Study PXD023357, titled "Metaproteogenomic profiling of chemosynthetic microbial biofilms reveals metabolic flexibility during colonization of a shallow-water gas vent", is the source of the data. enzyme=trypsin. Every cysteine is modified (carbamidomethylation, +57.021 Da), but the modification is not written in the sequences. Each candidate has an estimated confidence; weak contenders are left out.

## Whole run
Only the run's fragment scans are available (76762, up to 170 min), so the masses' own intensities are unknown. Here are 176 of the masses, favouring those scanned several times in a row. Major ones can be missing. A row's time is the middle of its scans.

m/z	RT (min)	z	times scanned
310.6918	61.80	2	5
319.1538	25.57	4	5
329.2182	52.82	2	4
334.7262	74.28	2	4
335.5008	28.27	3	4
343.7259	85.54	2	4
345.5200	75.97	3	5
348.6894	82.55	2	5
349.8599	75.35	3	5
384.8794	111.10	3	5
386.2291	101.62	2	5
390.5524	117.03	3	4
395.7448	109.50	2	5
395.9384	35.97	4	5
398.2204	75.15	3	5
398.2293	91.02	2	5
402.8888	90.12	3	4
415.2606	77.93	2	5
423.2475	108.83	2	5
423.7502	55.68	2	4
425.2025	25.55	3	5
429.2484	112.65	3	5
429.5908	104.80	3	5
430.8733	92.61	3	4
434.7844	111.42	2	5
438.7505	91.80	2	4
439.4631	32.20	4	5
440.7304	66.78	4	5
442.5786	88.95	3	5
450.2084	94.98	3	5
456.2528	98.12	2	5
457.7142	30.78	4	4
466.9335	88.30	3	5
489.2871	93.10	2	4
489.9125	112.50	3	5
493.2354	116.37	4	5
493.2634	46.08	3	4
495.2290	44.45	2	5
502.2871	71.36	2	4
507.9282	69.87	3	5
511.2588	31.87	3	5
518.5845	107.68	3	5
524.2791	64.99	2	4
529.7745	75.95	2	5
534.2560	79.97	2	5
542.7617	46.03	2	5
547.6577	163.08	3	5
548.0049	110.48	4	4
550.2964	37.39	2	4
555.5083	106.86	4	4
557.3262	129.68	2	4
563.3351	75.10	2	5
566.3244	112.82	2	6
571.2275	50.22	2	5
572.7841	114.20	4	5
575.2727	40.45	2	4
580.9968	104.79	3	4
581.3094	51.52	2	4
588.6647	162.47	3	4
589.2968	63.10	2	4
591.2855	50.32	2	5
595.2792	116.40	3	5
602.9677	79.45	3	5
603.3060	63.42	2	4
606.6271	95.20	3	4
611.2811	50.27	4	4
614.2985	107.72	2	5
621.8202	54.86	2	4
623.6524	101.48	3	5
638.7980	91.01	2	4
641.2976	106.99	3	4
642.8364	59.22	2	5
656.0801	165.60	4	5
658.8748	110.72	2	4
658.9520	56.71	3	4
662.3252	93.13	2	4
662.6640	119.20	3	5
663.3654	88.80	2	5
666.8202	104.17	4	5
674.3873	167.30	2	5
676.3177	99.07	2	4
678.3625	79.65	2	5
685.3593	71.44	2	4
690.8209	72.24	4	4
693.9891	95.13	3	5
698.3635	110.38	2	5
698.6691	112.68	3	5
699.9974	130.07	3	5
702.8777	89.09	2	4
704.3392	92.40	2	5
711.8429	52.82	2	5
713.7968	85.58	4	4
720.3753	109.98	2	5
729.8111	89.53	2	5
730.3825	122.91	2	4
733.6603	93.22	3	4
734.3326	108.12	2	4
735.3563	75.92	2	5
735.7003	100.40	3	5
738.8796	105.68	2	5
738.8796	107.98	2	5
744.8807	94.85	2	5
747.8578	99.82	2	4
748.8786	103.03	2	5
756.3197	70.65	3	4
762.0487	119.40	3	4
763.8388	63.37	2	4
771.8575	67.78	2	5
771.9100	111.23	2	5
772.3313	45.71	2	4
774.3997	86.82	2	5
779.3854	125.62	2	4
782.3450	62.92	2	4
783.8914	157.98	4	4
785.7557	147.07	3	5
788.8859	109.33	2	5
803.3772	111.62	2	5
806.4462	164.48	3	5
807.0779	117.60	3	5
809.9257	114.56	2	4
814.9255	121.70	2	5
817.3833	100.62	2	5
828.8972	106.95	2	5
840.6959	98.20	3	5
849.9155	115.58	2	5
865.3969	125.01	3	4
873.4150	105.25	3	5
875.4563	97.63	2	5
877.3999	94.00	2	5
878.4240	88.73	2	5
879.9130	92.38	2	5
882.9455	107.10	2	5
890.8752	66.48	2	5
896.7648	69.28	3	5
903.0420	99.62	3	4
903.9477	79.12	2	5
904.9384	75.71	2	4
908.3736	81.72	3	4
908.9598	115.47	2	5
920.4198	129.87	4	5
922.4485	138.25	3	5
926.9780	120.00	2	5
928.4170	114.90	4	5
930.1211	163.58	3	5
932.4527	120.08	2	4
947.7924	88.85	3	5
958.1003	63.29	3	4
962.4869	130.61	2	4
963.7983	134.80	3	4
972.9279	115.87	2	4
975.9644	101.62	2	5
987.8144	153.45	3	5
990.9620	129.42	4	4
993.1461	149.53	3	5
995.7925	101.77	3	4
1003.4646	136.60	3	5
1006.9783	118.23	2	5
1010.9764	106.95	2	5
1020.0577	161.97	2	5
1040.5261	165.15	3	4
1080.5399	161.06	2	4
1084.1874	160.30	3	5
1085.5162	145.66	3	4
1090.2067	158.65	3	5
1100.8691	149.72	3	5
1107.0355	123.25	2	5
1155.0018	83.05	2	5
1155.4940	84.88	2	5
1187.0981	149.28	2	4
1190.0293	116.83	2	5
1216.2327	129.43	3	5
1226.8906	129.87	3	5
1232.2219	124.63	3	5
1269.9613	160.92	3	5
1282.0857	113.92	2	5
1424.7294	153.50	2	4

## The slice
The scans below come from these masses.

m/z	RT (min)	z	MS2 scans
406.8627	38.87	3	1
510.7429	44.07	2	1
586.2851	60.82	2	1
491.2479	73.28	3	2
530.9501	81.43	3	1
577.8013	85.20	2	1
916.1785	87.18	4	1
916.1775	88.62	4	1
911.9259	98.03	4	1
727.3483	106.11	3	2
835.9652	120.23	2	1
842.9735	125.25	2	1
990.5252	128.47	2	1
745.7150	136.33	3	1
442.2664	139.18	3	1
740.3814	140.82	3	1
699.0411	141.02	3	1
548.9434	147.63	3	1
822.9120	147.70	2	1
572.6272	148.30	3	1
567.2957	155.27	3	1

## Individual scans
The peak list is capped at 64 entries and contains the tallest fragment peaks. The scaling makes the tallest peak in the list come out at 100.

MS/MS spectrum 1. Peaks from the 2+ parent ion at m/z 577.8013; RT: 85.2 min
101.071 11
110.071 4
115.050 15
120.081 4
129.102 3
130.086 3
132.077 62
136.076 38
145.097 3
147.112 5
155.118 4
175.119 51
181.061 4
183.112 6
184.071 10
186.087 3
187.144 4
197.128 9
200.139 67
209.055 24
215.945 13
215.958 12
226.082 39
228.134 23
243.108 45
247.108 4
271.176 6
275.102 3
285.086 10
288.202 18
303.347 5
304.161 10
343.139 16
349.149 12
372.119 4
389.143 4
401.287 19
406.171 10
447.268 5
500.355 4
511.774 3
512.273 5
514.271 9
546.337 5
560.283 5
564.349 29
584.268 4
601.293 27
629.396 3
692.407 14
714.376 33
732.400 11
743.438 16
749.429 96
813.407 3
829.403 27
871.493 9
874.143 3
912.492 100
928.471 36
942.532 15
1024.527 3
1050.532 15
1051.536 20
Interpretation: NQYGQYLIR (99%)
What each peak is: 101.071 (immonium Q); 136.076 (immonium Y); 175.119 (y1); 186.087 (internal-GQ); 226.082 (b2-NH3); 243.108 (b2); 271.176 (y2-NH3); 288.202 (y2); 349.149 (internal-QYG); 389.143 (b3-NH3); 401.287 (y3); 406.171 (b3); 546.337 (y4-H2O); 564.349 (y4); 692.407 (y5); 732.400 (y6-NH3); 749.429 (y6); 912.492 (y7)

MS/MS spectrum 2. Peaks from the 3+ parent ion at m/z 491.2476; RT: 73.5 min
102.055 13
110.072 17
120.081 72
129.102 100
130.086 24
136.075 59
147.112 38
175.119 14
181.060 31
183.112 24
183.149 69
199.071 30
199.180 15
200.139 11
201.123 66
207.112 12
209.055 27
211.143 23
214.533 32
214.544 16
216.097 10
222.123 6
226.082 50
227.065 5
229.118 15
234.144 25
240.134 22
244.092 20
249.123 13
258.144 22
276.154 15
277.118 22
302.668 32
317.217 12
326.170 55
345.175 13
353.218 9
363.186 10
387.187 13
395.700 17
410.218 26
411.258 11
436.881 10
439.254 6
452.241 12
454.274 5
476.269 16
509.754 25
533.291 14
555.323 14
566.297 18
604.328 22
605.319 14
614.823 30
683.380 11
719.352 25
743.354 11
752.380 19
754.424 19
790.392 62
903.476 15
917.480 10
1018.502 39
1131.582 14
Interpretation: ENPLDIADAKEEK (99%)
What each peak is: 102.055 (a1); 129.102 (y1-H2O); 130.086 (y1-NH3); 147.112 (y1); 216.097 (a2); 226.082 (b2-H2O); 227.065 (b2-NH3); 244.092 (b2); 258.144 (y2-H2O); 276.154 (y2); 302.668 (y5++); 326.170 (internal-PLD); 387.187 (y3-H2O); 395.700 (y7++); 410.218 (y11+++); 439.254 (internal-PLDI); 452.241 (y8++); 509.754 (y9++); 533.291 (y4); 566.297 (y10++); 604.328 (y5); 614.823 (y11++); 719.352 (y6); 790.392 (y7); 903.476 (y8); 1018.502 (y9); 1131.582 (y10)

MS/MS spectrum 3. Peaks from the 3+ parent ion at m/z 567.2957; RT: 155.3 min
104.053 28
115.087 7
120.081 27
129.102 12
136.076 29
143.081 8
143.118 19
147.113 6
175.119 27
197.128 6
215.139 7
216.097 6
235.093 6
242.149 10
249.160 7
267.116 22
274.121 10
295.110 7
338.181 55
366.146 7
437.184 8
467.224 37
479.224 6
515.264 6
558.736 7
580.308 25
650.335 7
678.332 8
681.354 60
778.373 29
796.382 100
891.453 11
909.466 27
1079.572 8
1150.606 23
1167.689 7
Interpretation: AAMYIAGLIDTLEYR (99%)
What each peak is: 104.053 (immonium M); 115.087 (a2); 136.076 (immonium Y); 143.081 (b2); 175.119 (y1); 197.128 (internal-TL-H2O); 215.139 (internal-TL); 242.149 (internal-IAG); 267.116 (internal-MY-CO); 274.121 (b3); 295.110 (internal-MY); 338.181 (y2); 366.146 (internal-AMY); 437.184 (b4); 467.224 (y3); 580.308 (y4); 650.335 (a7); 678.332 (b7); 681.354 (y5); 778.373 (y6-H2O); 796.382 (y6); 891.453 (y7-H2O); 909.466 (y7); 1079.572 (y9); 1150.606 (y10)

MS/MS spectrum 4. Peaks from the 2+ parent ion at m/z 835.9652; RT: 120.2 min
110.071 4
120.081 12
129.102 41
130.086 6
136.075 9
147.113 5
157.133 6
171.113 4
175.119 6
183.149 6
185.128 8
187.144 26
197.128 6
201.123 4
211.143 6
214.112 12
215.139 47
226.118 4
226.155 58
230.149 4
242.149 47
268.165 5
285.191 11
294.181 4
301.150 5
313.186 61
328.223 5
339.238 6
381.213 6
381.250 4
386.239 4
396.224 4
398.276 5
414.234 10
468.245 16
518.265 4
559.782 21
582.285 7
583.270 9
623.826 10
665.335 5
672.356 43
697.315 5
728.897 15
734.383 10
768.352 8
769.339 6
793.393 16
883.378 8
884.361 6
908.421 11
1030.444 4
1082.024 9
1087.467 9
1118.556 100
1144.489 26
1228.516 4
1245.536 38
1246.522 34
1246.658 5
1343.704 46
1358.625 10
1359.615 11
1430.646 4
Interpretation: TLLPKPIDQFASANR (99%)
What each peak is: 120.081 (immonium F); 175.119 (y1); 187.144 (a2); 197.128 (b2-H2O); 215.139 (b2); 328.223 (b3); 339.238 (internal-LPK); 518.265 (y5); 559.782 (y10++); 623.826 (y11++); 665.335 (y6); 672.356 (y12++); 728.897 (y13++); 793.393 (y7); 908.421 (y8); 1118.556 (y10); 1246.658 (y11); 1343.704 (y12)

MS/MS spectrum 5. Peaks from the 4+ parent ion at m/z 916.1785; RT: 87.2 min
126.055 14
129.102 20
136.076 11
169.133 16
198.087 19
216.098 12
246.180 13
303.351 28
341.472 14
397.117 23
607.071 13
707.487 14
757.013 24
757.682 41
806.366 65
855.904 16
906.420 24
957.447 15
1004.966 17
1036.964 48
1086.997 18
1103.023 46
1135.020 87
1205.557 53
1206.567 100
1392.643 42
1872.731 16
Interpretation: ASGMEGVKPGVYSEPVCTTVGSQDTTGAM(ox)TRDEVK selected as M+1 (60%) or other (40%)
What each peak is: 129.102 (y1-H2O); 136.076 (immonium Y); 198.087 (b3-H2O); 216.098 (b3); 246.180 (y2); 757.013 (y21+++); 806.366 (y15++); 855.904 (y16++); 906.420 (y17++); 1004.966 (y19-CH4SO++); 1036.964 (y19++); 1103.023 (y21-CH4SO++); 1135.020 (y21++); 1206.567 (y11-H2O); 1392.643 (b14)

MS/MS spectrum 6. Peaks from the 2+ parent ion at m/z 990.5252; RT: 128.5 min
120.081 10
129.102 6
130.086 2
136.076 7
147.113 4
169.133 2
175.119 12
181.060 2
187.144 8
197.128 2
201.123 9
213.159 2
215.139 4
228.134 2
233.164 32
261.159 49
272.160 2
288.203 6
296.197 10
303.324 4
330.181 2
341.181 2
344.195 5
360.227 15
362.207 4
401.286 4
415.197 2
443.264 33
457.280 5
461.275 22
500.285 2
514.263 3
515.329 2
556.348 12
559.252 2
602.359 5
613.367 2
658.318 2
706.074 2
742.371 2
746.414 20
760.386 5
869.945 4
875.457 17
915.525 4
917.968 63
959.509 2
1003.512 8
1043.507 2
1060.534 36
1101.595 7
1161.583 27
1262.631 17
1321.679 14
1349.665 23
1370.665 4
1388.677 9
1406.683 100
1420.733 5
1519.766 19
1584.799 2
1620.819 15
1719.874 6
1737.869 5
Interpretation: FIVTIGSTTGEQGSSNLIR (95%)
What each peak is: 120.081 (immonium F); 175.119 (y1); 187.144 (internal-TI-CO); 197.128 (internal-TI-H2O); 201.123 (internal-VT); 213.159 (internal-IV); 215.139 (internal-TI); 228.134 (internal-NL); 233.164 (a2); 261.159 (b2); 272.160 (internal-TIG); 288.203 (y2); 360.227 (b3); 401.286 (y3); 443.264 (b4-H2O); 461.275 (b4); 515.329 (y4); 556.348 (b5-H2O); 602.359 (y5); 613.367 (b6-H2O); 746.414 (y7); 760.386 (y15++); 959.509 (b10-H2O); 1003.512 (y9); 1043.507 (y10-NH3); 1060.534 (y10); 1161.583 (y11); 1262.631 (y12); 1349.665 (y13); 1388.677 (y14-H2O); 1406.683 (y14); 1519.766 (y15); 1620.819 (y16); 1719.874 (y17)

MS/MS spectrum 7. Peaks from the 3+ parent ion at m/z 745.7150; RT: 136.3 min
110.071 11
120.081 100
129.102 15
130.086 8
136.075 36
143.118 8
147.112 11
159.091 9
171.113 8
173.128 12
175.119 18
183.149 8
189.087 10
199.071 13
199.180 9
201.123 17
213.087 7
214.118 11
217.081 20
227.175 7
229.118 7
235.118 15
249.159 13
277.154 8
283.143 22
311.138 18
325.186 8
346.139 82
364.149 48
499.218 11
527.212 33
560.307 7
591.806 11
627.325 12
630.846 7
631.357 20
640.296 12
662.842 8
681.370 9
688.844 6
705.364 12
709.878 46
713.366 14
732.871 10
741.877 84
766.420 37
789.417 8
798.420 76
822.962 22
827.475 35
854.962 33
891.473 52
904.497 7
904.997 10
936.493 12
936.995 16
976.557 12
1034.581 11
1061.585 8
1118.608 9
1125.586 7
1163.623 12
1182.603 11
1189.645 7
Interpretation: DTFYIIGTAAGPHPYPLM(ox)VR (99%)
What each peak is: 110.071 (immonium H); 120.081 (immonium F); 136.075 (immonium Y); 143.118 (internal-IG-CO); 171.113 (internal-IG); 175.119 (y1); 189.087 (a2); 199.071 (b2-H2O); 199.180 (internal-II-CO); 217.081 (b2); 227.175 (internal-II); 235.118 (internal-PH); 249.159 (internal-YI-CO); 277.154 (internal-YI); 283.143 (internal-FY-CO); 311.138 (internal-FY); 346.139 (b3-H2O); 364.149 (b3); 499.218 (a4); 527.212 (b4); 591.806 (y10++); 627.325 (y11++); 630.846 (y12-CH4SO++); 631.357 (y5); 640.296 (b5); 662.842 (y12++); 681.370 (y13-CH4SO++); 709.878 (y14-CH4SO++); 713.366 (y13++); 732.871 (y14-H2O++); 741.877 (y14++); 766.420 (y15-CH4SO++); 789.417 (y15-H2O++); 798.420 (y15++); 822.962 (y16-CH4SO++); 827.475 (y7-CH4SO); 854.962 (y16++); 891.473 (y7); 904.497 (y17-CH4SO++); 904.997 (y17-CH4SO++ M+1); 936.493 (y17++); 936.995 (y17++ M+1); 1061.585 (y9-CH4SO); 1118.608 (y10-CH4SO); 1125.586 (y9); 1182.603 (y10); 1189.645 (y11-CH4SO)

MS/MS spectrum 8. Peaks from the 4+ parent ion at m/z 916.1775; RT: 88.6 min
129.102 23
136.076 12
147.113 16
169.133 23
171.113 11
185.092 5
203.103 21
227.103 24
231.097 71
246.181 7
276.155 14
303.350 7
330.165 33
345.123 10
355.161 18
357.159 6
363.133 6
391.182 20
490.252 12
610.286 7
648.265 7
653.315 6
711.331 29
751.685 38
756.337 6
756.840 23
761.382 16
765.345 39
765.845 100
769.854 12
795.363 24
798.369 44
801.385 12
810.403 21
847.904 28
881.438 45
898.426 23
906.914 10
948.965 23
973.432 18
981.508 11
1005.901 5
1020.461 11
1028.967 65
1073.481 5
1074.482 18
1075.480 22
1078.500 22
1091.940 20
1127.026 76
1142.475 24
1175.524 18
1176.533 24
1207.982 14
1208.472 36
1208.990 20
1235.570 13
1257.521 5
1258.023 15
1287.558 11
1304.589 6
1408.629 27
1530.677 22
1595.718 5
Interpretation: ASGM(ox)EGVKPGVYSEPVCTTVGSQDTTGAMTRDEVK selected as M+1 (90%)
What each peak is: 129.102 (y1-H2O); 136.076 (immonium Y); 147.113 (y1); 246.181 (y2); 345.123 (b4-H2O); 357.159 (internal-PVC); 363.133 (b4); 490.252 (y4); 648.265 (b7); 751.685 (y21+++); 769.854 (y14++); 798.369 (y15++); 847.904 (y16++); 898.426 (y17++); 1020.461 (y19-NH3++); 1028.967 (y19++); 1078.500 (y20++); 1127.026 (y21++); 1408.629 (b14); 1595.718 (y15)

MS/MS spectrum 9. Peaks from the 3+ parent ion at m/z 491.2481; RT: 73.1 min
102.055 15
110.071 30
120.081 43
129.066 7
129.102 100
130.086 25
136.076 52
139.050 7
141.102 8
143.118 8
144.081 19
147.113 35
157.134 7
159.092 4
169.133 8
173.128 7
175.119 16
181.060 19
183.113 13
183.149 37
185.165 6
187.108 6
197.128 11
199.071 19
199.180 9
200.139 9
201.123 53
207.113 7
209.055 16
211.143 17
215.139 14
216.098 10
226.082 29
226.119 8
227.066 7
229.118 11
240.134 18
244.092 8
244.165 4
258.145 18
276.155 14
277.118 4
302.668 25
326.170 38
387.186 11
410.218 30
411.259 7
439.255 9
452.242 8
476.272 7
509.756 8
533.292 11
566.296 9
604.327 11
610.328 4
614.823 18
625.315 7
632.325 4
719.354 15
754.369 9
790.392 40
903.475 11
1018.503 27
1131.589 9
Same precursor as scan 2 and at about the same time. The peaks in common include scan 2's y8, y8++, y9, y9++, y10, y10++, y11++ and y11+++.
Interpretation: ENPLDIADAKEEK (99%)
What each peak is: 102.055 (a1); 129.102 (y1-H2O); 130.086 (y1-NH3); 147.113 (y1); 216.098 (a2); 226.082 (b2-H2O); 227.066 (b2-NH3); 244.092 (b2); 258.145 (y2-H2O); 276.155 (y2); 302.668 (y5++); 326.170 (internal-PLD); 387.186 (y3-H2O); 410.218 (y11+++); 439.255 (internal-PLDI); 452.242 (y8++); 509.756 (y9++); 533.292 (y4); 566.296 (y10++); 604.327 (y5); 614.823 (y11++); 625.315 (internal-PLDIAD); 719.354 (y6); 790.392 (y7); 903.475 (y8); 1018.503 (y9); 1131.589 (y10)

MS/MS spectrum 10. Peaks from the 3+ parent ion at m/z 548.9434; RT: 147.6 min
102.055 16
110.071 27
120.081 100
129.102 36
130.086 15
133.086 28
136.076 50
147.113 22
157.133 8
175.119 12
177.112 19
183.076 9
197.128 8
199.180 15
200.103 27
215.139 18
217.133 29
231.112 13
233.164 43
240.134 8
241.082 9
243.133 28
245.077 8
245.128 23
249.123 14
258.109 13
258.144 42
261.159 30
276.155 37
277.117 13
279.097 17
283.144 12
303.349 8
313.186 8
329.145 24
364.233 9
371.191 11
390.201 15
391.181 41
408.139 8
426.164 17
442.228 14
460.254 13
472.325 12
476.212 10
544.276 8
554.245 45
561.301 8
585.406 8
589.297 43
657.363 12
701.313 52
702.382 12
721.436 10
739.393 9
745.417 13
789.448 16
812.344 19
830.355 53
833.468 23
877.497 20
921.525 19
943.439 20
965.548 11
Interpretation: FIAQELIEFYDEK (99%)
What each peak is: 102.055 (immonium E); 120.081 (immonium F); 129.102 (y1-H2O); 130.086 (y1-NH3); 136.076 (immonium Y); 147.113 (y1); 200.103 (internal-AQ); 215.139 (internal-EL-CO); 233.164 (a2); 243.133 (internal-EL); 245.077 (internal-DE); 249.123 (internal-EF-CO); 258.109 (internal-QE); 258.144 (y2-H2O); 261.159 (b2); 276.155 (y2); 277.117 (internal-EF); 279.097 (internal-YD); 313.186 (internal-IAQ); 329.145 (internal-AQE); 371.191 (internal-QEL); 390.201 (internal-IEF); 391.181 (y3); 408.139 (internal-YDE); 426.164 (internal-FYD); 442.228 (internal-IAQE); 460.254 (b4); 554.245 (y4); 561.301 (a5); 589.297 (b5); 701.313 (y5); 702.382 (b6); 812.344 (y6-H2O); 830.355 (y6); 943.439 (y7)

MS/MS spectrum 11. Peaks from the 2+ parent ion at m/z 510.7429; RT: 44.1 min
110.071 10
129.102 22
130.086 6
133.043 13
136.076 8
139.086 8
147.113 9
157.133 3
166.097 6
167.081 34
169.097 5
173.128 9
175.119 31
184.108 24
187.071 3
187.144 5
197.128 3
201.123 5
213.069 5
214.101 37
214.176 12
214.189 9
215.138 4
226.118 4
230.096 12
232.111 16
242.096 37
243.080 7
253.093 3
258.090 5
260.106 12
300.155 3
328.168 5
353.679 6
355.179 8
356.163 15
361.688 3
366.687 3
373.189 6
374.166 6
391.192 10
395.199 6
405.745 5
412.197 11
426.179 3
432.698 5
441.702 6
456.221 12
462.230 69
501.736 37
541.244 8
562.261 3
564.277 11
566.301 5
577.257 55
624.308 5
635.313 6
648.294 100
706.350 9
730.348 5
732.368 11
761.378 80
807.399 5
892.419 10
Interpretation: QMIADASER (99%)
What each peak is: 175.119 (y1); 187.071 (internal-AD); 232.111 (a2); 242.096 (b2-H2O); 243.080 (b2-NH3); 260.106 (b2); 300.155 (internal-IAD); 355.179 (b3-H2O); 356.163 (b3-NH3); 373.189 (b3); 374.166 (y3-NH3); 391.192 (y3); 462.230 (y4); 501.736 (p-H2O++); 541.244 (b5-H2O); 577.257 (y5); 648.294 (y6); 761.378 (y7); 892.419 (y8)

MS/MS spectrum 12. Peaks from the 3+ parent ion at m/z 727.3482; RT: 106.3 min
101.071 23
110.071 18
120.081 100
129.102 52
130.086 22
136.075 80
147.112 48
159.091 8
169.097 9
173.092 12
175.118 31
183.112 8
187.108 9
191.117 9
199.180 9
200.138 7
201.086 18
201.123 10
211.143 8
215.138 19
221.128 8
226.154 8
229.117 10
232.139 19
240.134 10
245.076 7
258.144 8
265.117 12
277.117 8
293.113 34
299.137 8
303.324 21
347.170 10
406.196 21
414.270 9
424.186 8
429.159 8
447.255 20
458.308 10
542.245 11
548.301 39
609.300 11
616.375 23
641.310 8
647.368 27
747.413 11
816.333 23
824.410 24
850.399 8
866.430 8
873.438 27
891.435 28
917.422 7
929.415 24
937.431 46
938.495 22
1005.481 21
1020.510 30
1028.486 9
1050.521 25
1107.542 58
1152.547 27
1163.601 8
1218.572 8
Interpretation: no confident match

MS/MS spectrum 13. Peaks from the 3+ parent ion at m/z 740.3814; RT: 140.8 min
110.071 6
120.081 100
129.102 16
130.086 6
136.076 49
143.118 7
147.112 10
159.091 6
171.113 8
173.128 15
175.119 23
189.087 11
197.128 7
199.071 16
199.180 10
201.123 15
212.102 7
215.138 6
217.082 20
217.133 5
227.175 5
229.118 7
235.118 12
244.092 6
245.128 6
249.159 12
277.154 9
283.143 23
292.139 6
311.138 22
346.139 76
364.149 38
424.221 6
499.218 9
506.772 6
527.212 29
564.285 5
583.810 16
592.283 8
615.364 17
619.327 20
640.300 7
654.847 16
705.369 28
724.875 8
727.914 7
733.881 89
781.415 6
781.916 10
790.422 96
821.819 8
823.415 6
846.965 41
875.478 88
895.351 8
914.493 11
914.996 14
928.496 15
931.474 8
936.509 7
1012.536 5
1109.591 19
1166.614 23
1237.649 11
Compared with scan 7, this peptide measures about 16.00 Da lighter. The peaks in common include that scan's b2, b3, b4, b5 and y1. Moved by the same mass, divided by the ion's charge: that scan's y5 to 615.364, y7 to 875.478, y9 to 1109.591, y10 to 1166.614, y10++ to 583.810.
Interpretation: DTFYIIGTAAGPHPYPLMVR (99%)
What each peak is: 110.071 (immonium H); 120.081 (immonium F); 136.076 (immonium Y); 143.118 (internal-IG-CO); 171.113 (internal-IG); 175.119 (y1); 189.087 (a2); 199.071 (b2-H2O); 199.180 (internal-II-CO); 217.082 (b2); 227.175 (internal-II); 235.118 (internal-PH); 249.159 (internal-YI-CO); 277.154 (internal-YI); 283.143 (internal-FY-CO); 292.139 (internal-GPH); 311.138 (internal-FY); 346.139 (b3-H2O); 364.149 (b3); 424.221 (internal-FYI); 499.218 (a4); 506.772 (y8++); 527.212 (b4); 583.810 (y10++); 592.283 (internal-PHPYP); 615.364 (y5); 619.327 (y11++); 640.300 (b5); 654.847 (y12++); 705.369 (y13++); 724.875 (y14-H2O++); 733.881 (y14++); 781.415 (y15-H2O++); 781.916 (y15-NH3++); 790.422 (y15++); 846.965 (y16++); 875.478 (y7); 928.496 (y17++); 1012.536 (y8); 1109.591 (y9); 1166.614 (y10); 1237.649 (y11)

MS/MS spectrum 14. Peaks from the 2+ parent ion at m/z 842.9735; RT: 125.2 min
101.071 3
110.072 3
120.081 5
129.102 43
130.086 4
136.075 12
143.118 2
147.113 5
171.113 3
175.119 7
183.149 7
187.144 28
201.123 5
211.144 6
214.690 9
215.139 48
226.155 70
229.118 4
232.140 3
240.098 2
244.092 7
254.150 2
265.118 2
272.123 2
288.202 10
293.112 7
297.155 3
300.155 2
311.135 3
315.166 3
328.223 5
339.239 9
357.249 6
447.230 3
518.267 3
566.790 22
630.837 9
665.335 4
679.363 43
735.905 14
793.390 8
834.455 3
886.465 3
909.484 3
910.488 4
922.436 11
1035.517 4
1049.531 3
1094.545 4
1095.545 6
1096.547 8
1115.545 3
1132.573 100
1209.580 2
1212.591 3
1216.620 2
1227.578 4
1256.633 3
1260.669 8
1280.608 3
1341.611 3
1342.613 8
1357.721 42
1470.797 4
Interpretation: not identified

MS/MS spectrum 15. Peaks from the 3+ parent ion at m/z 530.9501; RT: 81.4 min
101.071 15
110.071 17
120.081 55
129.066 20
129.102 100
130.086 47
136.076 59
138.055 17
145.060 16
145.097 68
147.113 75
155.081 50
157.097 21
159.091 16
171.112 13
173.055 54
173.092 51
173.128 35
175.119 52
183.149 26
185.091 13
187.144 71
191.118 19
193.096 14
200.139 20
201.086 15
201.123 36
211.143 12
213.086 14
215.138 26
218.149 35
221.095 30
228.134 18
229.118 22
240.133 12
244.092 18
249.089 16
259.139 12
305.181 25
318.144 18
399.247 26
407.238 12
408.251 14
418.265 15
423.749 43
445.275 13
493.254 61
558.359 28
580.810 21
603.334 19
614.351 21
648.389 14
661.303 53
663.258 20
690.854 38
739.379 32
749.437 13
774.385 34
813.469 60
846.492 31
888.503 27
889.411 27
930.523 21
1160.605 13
Interpretation: IPGYTEDEKLNIAK (99%)
What each peak is: 129.102 (y1-H2O); 130.086 (y1-NH3); 136.076 (immonium Y); 147.113 (y1); 183.149 (a2); 200.139 (y2-H2O); 201.123 (y2-NH3); 211.143 (b2); 218.149 (y2); 318.144 (internal-PGY); 399.247 (y7-H2O++); 408.251 (y7++); 445.275 (y4); 493.254 (y13+++); 558.359 (y5); 580.810 (y10++); 663.258 (internal-PGYTED); 690.854 (y12++); 739.379 (y13++); 930.523 (y8); 1160.605 (y10)
Another precursor seems to contribute: DGAETDLDLGHYER/3 at m/z 530.91, with 173.055 (b2); 175.119 (y1); 244.092 (b3); 661.303 (y5); 774.385 (y6); 889.411 (y7)

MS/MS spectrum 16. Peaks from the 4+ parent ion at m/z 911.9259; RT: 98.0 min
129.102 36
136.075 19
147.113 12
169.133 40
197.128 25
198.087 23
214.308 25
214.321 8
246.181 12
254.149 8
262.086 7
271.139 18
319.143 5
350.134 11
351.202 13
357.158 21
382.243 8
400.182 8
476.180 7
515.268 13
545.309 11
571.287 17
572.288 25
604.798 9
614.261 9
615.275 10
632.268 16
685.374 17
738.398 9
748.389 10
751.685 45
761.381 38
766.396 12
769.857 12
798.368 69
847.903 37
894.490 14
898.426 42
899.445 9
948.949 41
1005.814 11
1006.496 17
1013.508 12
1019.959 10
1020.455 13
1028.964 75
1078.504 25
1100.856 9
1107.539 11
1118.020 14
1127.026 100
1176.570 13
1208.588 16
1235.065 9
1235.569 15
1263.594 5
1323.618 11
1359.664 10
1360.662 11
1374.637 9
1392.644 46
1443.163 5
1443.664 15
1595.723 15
Interpretation: ASGMEGVKPGVYSEPVCTTVGSQDTTGAMTRDEVK (99%)
What each peak is: 129.102 (y1-H2O); 136.075 (immonium Y); 147.113 (y1); 169.133 (internal-PV-CO); 197.128 (internal-PV); 198.087 (b3-H2O); 246.181 (y2); 254.149 (internal-PGV); 262.086 (internal-CT); 357.158 (internal-PVC); 382.243 (internal-GVKP); 476.180 (b5); 604.798 (y11++); 614.261 (b7-H2O); 632.268 (b7); 751.685 (y21+++); 769.857 (y14++); 798.368 (y15++); 847.903 (y16++); 898.426 (y17++); 948.949 (y18++); 1006.496 (y9); 1013.508 (b11); 1019.959 (y19-H2O++); 1020.455 (y19-NH3++); 1028.964 (y19++); 1078.504 (y20++); 1107.539 (y10); 1118.020 (y21-H2O++); 1127.026 (y21++); 1176.570 (b12); 1208.588 (y11); 1235.065 (y23++); 1235.569 (y23++ M+1); 1263.594 (b13); 1323.618 (y12); 1374.637 (b14-H2O); 1392.644 (b14); 1443.163 (y27++); 1443.664 (y27++ M+1); 1595.723 (y15)

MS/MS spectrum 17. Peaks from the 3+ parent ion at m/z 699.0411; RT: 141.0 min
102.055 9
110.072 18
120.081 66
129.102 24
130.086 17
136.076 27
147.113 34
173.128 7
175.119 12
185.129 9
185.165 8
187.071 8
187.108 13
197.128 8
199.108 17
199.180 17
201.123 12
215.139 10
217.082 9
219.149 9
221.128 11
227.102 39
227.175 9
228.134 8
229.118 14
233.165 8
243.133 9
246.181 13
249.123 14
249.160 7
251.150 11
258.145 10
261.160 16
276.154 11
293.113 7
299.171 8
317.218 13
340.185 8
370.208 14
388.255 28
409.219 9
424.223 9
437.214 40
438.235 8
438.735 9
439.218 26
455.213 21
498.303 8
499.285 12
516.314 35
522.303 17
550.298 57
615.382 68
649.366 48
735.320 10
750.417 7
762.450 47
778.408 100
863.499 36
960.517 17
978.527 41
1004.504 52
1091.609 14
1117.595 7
Interpretation: GEIHIVEPELDTFVQAAVK (99%)
What each peak is: 102.055 (immonium E); 110.072 (immonium H); 120.081 (immonium F); 129.102 (y1-H2O); 130.086 (y1-NH3); 147.113 (y1); 187.071 (b2); 199.108 (internal-EP-CO); 201.123 (internal-VE-CO); 215.139 (internal-EI-CO); 217.082 (internal-DT); 221.128 (internal-TF-CO); 227.102 (internal-EP); 228.134 (internal-VQ); 229.118 (internal-VE); 243.133 (internal-EI); 246.181 (y2); 249.123 (internal-TF); 251.150 (internal-IH); 299.171 (internal-VQA); 317.218 (y3); 340.185 (internal-PEL); 370.208 (internal-VQAA); 388.255 (y4); 409.219 (a4); 437.214 (b4); 438.235 (b8++); 455.213 (internal-VEPE); 499.285 (y5-NH3); 516.314 (y5); 522.303 (a5); 550.298 (b5); 615.382 (y6); 649.366 (b6); 750.417 (a7); 762.450 (y7); 778.408 (b7); 863.499 (y8); 960.517 (y9-H2O); 978.527 (y9); 1004.504 (b9); 1091.609 (y10); 1117.595 (b10)

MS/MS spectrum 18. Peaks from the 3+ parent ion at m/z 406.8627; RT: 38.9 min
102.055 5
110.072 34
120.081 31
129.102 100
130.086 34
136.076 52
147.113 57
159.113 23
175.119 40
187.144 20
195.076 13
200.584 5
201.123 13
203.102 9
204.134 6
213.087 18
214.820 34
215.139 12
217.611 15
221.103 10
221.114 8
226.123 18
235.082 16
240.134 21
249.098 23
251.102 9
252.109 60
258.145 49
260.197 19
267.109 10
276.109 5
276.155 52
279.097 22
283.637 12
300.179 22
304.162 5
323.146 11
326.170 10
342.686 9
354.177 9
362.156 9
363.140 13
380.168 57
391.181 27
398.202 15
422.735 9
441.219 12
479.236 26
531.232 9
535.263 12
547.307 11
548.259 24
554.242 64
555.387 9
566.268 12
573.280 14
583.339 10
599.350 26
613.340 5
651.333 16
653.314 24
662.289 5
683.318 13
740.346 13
Interpretation: NHQVSVYDEK (99%)
What each peak is: 102.055 (immonium E); 110.072 (immonium H); 129.102 (y1-H2O); 130.086 (y1-NH3); 136.076 (immonium Y); 147.113 (y1); 235.082 (b2-NH3); 251.102 (internal-YD-CO); 252.109 (b2); 258.145 (y2-H2O); 276.155 (y2); 279.097 (internal-YD); 283.637 (b5++); 362.156 (b3-H2O); 363.140 (b3-NH3); 380.168 (b3); 391.181 (y3); 479.236 (b4); 548.259 (b5-H2O); 554.242 (y4); 566.268 (b5); 653.314 (y5); 740.346 (y6)

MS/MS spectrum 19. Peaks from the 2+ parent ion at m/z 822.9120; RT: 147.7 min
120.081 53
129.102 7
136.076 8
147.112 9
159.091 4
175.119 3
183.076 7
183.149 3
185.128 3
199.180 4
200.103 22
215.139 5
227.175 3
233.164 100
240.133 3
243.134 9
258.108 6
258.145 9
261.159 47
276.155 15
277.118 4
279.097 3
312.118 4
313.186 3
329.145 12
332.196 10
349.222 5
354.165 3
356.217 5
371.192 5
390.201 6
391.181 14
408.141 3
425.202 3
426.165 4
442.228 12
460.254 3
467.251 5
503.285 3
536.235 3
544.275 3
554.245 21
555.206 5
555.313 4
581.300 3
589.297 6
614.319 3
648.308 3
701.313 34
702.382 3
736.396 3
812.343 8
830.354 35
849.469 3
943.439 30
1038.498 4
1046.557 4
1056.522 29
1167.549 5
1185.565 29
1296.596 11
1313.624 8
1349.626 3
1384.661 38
The same neutral mass as scan 10, at another charge and at about the same time. Shared peaks include scan 10's b6, y1, y2, y3, y4, y5, y6 and y7.
Interpretation: FIAQELIEFYDEK (99%)
What each peak is: 120.081 (immonium F); 129.102 (y1-H2O); 136.076 (immonium Y); 147.112 (y1); 185.128 (internal-IA); 199.180 (internal-LI-CO); 200.103 (internal-AQ); 215.139 (internal-EL-CO); 227.175 (internal-LI); 233.164 (a2); 243.134 (internal-EL); 258.108 (internal-QE); 258.145 (y2-H2O); 261.159 (b2); 276.155 (y2); 277.118 (internal-EF); 279.097 (internal-YD); 313.186 (internal-IAQ); 329.145 (internal-AQE); 332.196 (b3); 356.217 (internal-ELI); 371.192 (internal-QEL); 390.201 (internal-IEF); 391.181 (y3); 408.141 (internal-YDE); 426.165 (internal-FYD); 442.228 (internal-IAQE); 460.254 (b4); 503.285 (internal-LIEF); 536.235 (y4-H2O); 554.245 (y4); 555.206 (internal-EFYD); 589.297 (b5); 648.308 (y10-H2O++); 701.313 (y5); 702.382 (b6); 812.343 (y6-H2O); 830.354 (y6); 943.439 (y7); 1056.522 (y8); 1167.549 (y9-H2O); 1185.565 (y9); 1296.596 (y10-NH3); 1313.624 (y10); 1384.661 (y11)

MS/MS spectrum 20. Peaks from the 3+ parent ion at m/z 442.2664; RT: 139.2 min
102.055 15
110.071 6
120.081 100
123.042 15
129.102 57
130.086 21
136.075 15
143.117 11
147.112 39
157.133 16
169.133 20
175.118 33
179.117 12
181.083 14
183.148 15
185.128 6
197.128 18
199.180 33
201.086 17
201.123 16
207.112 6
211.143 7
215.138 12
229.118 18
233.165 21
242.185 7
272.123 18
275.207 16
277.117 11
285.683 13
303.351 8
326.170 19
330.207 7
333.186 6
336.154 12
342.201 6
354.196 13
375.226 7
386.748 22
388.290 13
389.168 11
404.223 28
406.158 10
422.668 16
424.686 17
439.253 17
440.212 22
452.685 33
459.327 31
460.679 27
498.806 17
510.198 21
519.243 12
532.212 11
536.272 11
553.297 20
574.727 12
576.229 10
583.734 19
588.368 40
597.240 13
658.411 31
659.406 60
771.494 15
Interpretation: NPVELIAEALKK (99%)
What each peak is: 102.055 (immonium E); 129.102 (y1-H2O); 130.086 (y1-NH3); 147.112 (y1); 272.123 (internal-AEA); 275.207 (y2); 285.683 (y5-H2O++); 326.170 (internal-PVE); 330.207 (y6++); 342.201 (internal-VEL); 386.748 (y7++); 388.290 (y3); 439.253 (internal-PVEL); 440.212 (b4); 459.327 (y4); 498.806 (y9-H2O++); 536.272 (b5-NH3); 553.297 (b5); 588.368 (y5); 659.406 (y6)

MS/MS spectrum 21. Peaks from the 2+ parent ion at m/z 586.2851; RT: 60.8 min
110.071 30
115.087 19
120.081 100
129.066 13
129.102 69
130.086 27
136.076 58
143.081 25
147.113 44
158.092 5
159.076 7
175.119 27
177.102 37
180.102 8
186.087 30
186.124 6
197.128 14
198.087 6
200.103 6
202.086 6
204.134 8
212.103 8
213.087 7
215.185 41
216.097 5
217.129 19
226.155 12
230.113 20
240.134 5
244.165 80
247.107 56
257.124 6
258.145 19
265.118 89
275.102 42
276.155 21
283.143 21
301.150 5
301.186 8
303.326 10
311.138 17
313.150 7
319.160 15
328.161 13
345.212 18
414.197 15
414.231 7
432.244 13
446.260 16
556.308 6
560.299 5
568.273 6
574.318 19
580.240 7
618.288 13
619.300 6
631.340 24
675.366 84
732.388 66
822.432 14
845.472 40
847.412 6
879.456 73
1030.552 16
Interpretation: EYGFTQTTPK (99%)
What each peak is: 120.081 (immonium F); 129.102 (y1-H2O); 130.086 (y1-NH3); 136.076 (immonium Y); 147.113 (y1); 212.103 (internal-TQ-H2O); 226.155 (y2-H2O); 230.113 (internal-TQ); 244.165 (y2); 265.118 (a2); 275.102 (b2-H2O); 345.212 (y3); 446.260 (y4); 556.308 (y5-H2O); 574.318 (y5); 580.240 (b5-H2O); 675.366 (y6); 822.432 (y7); 879.456 (y8)

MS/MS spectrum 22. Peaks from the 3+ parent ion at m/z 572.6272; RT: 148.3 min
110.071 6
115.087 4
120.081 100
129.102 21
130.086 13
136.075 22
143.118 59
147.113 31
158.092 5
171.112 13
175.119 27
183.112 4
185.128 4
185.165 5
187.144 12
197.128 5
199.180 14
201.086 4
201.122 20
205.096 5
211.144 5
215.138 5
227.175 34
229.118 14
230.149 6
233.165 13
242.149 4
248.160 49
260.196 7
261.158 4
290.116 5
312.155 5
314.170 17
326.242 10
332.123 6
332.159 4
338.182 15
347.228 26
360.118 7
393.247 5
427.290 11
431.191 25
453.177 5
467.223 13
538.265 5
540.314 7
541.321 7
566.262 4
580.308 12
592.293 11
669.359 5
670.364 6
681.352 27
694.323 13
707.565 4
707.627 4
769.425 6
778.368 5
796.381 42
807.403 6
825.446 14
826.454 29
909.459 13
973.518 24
Compared with scan 3, this peptide measures about 15.99 Da heavier. The peaks in common include scan 3's y1, y2, y3, y4, y5, y6 and y7. Shifted by that mass: scan 3's b3 to 290.116, b4 to 453.177, b7 to 694.323.
Interpretation: AAM(ox)YIAGLIDTLEYR (99%)
What each peak is: 115.087 (a2); 136.075 (immonium Y); 158.092 (y1-NH3); 175.119 (y1); 242.149 (internal-IAG); 290.116 (b3); 338.182 (y2); 453.177 (b4); 467.223 (y3); 538.265 (a5); 566.262 (b5); 580.308 (y4); 681.352 (y5); 694.323 (b7); 778.368 (y6-H2O); 796.381 (y6); 807.403 (b8); 909.459 (y7)

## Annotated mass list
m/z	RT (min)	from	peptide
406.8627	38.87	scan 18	NHQVSVYDEK
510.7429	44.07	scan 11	QMIADASER
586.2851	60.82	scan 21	EYGFTQTTPK
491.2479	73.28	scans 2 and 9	ENPLDIADAKEEK
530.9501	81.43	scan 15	IPGYTEDEKLNIAK
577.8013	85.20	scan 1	NQYGQYLIR
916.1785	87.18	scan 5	ASGMEGVKPGVYSEPVCTTVGSQDTTGAM(ox)TRDEVK selected as M+1 (uncertain)
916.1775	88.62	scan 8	ASGM(ox)EGVKPGVYSEPVCTTVGSQDTTGAMTRDEVK selected as M+1
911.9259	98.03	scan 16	ASGMEGVKPGVYSEPVCTTVGSQDTTGAMTRDEVK
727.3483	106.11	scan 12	unlabelled
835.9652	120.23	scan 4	TLLPKPIDQFASANR
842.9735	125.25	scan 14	unlabelled
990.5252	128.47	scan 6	FIVTIGSTTGEQGSSNLIR
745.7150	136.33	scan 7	DTFYIIGTAAGPHPYPLM(ox)VR
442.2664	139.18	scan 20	NPVELIAEALKK
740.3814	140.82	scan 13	DTFYIIGTAAGPHPYPLMVR
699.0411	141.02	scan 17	GEIHIVEPELDTFVQAAVK
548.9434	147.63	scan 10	FIAQELIEFYDEK
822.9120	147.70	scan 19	FIAQELIEFYDEK
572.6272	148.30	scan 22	AAM(ox)YIAGLIDTLEYR
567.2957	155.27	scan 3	AAMYIAGLIDTLEYR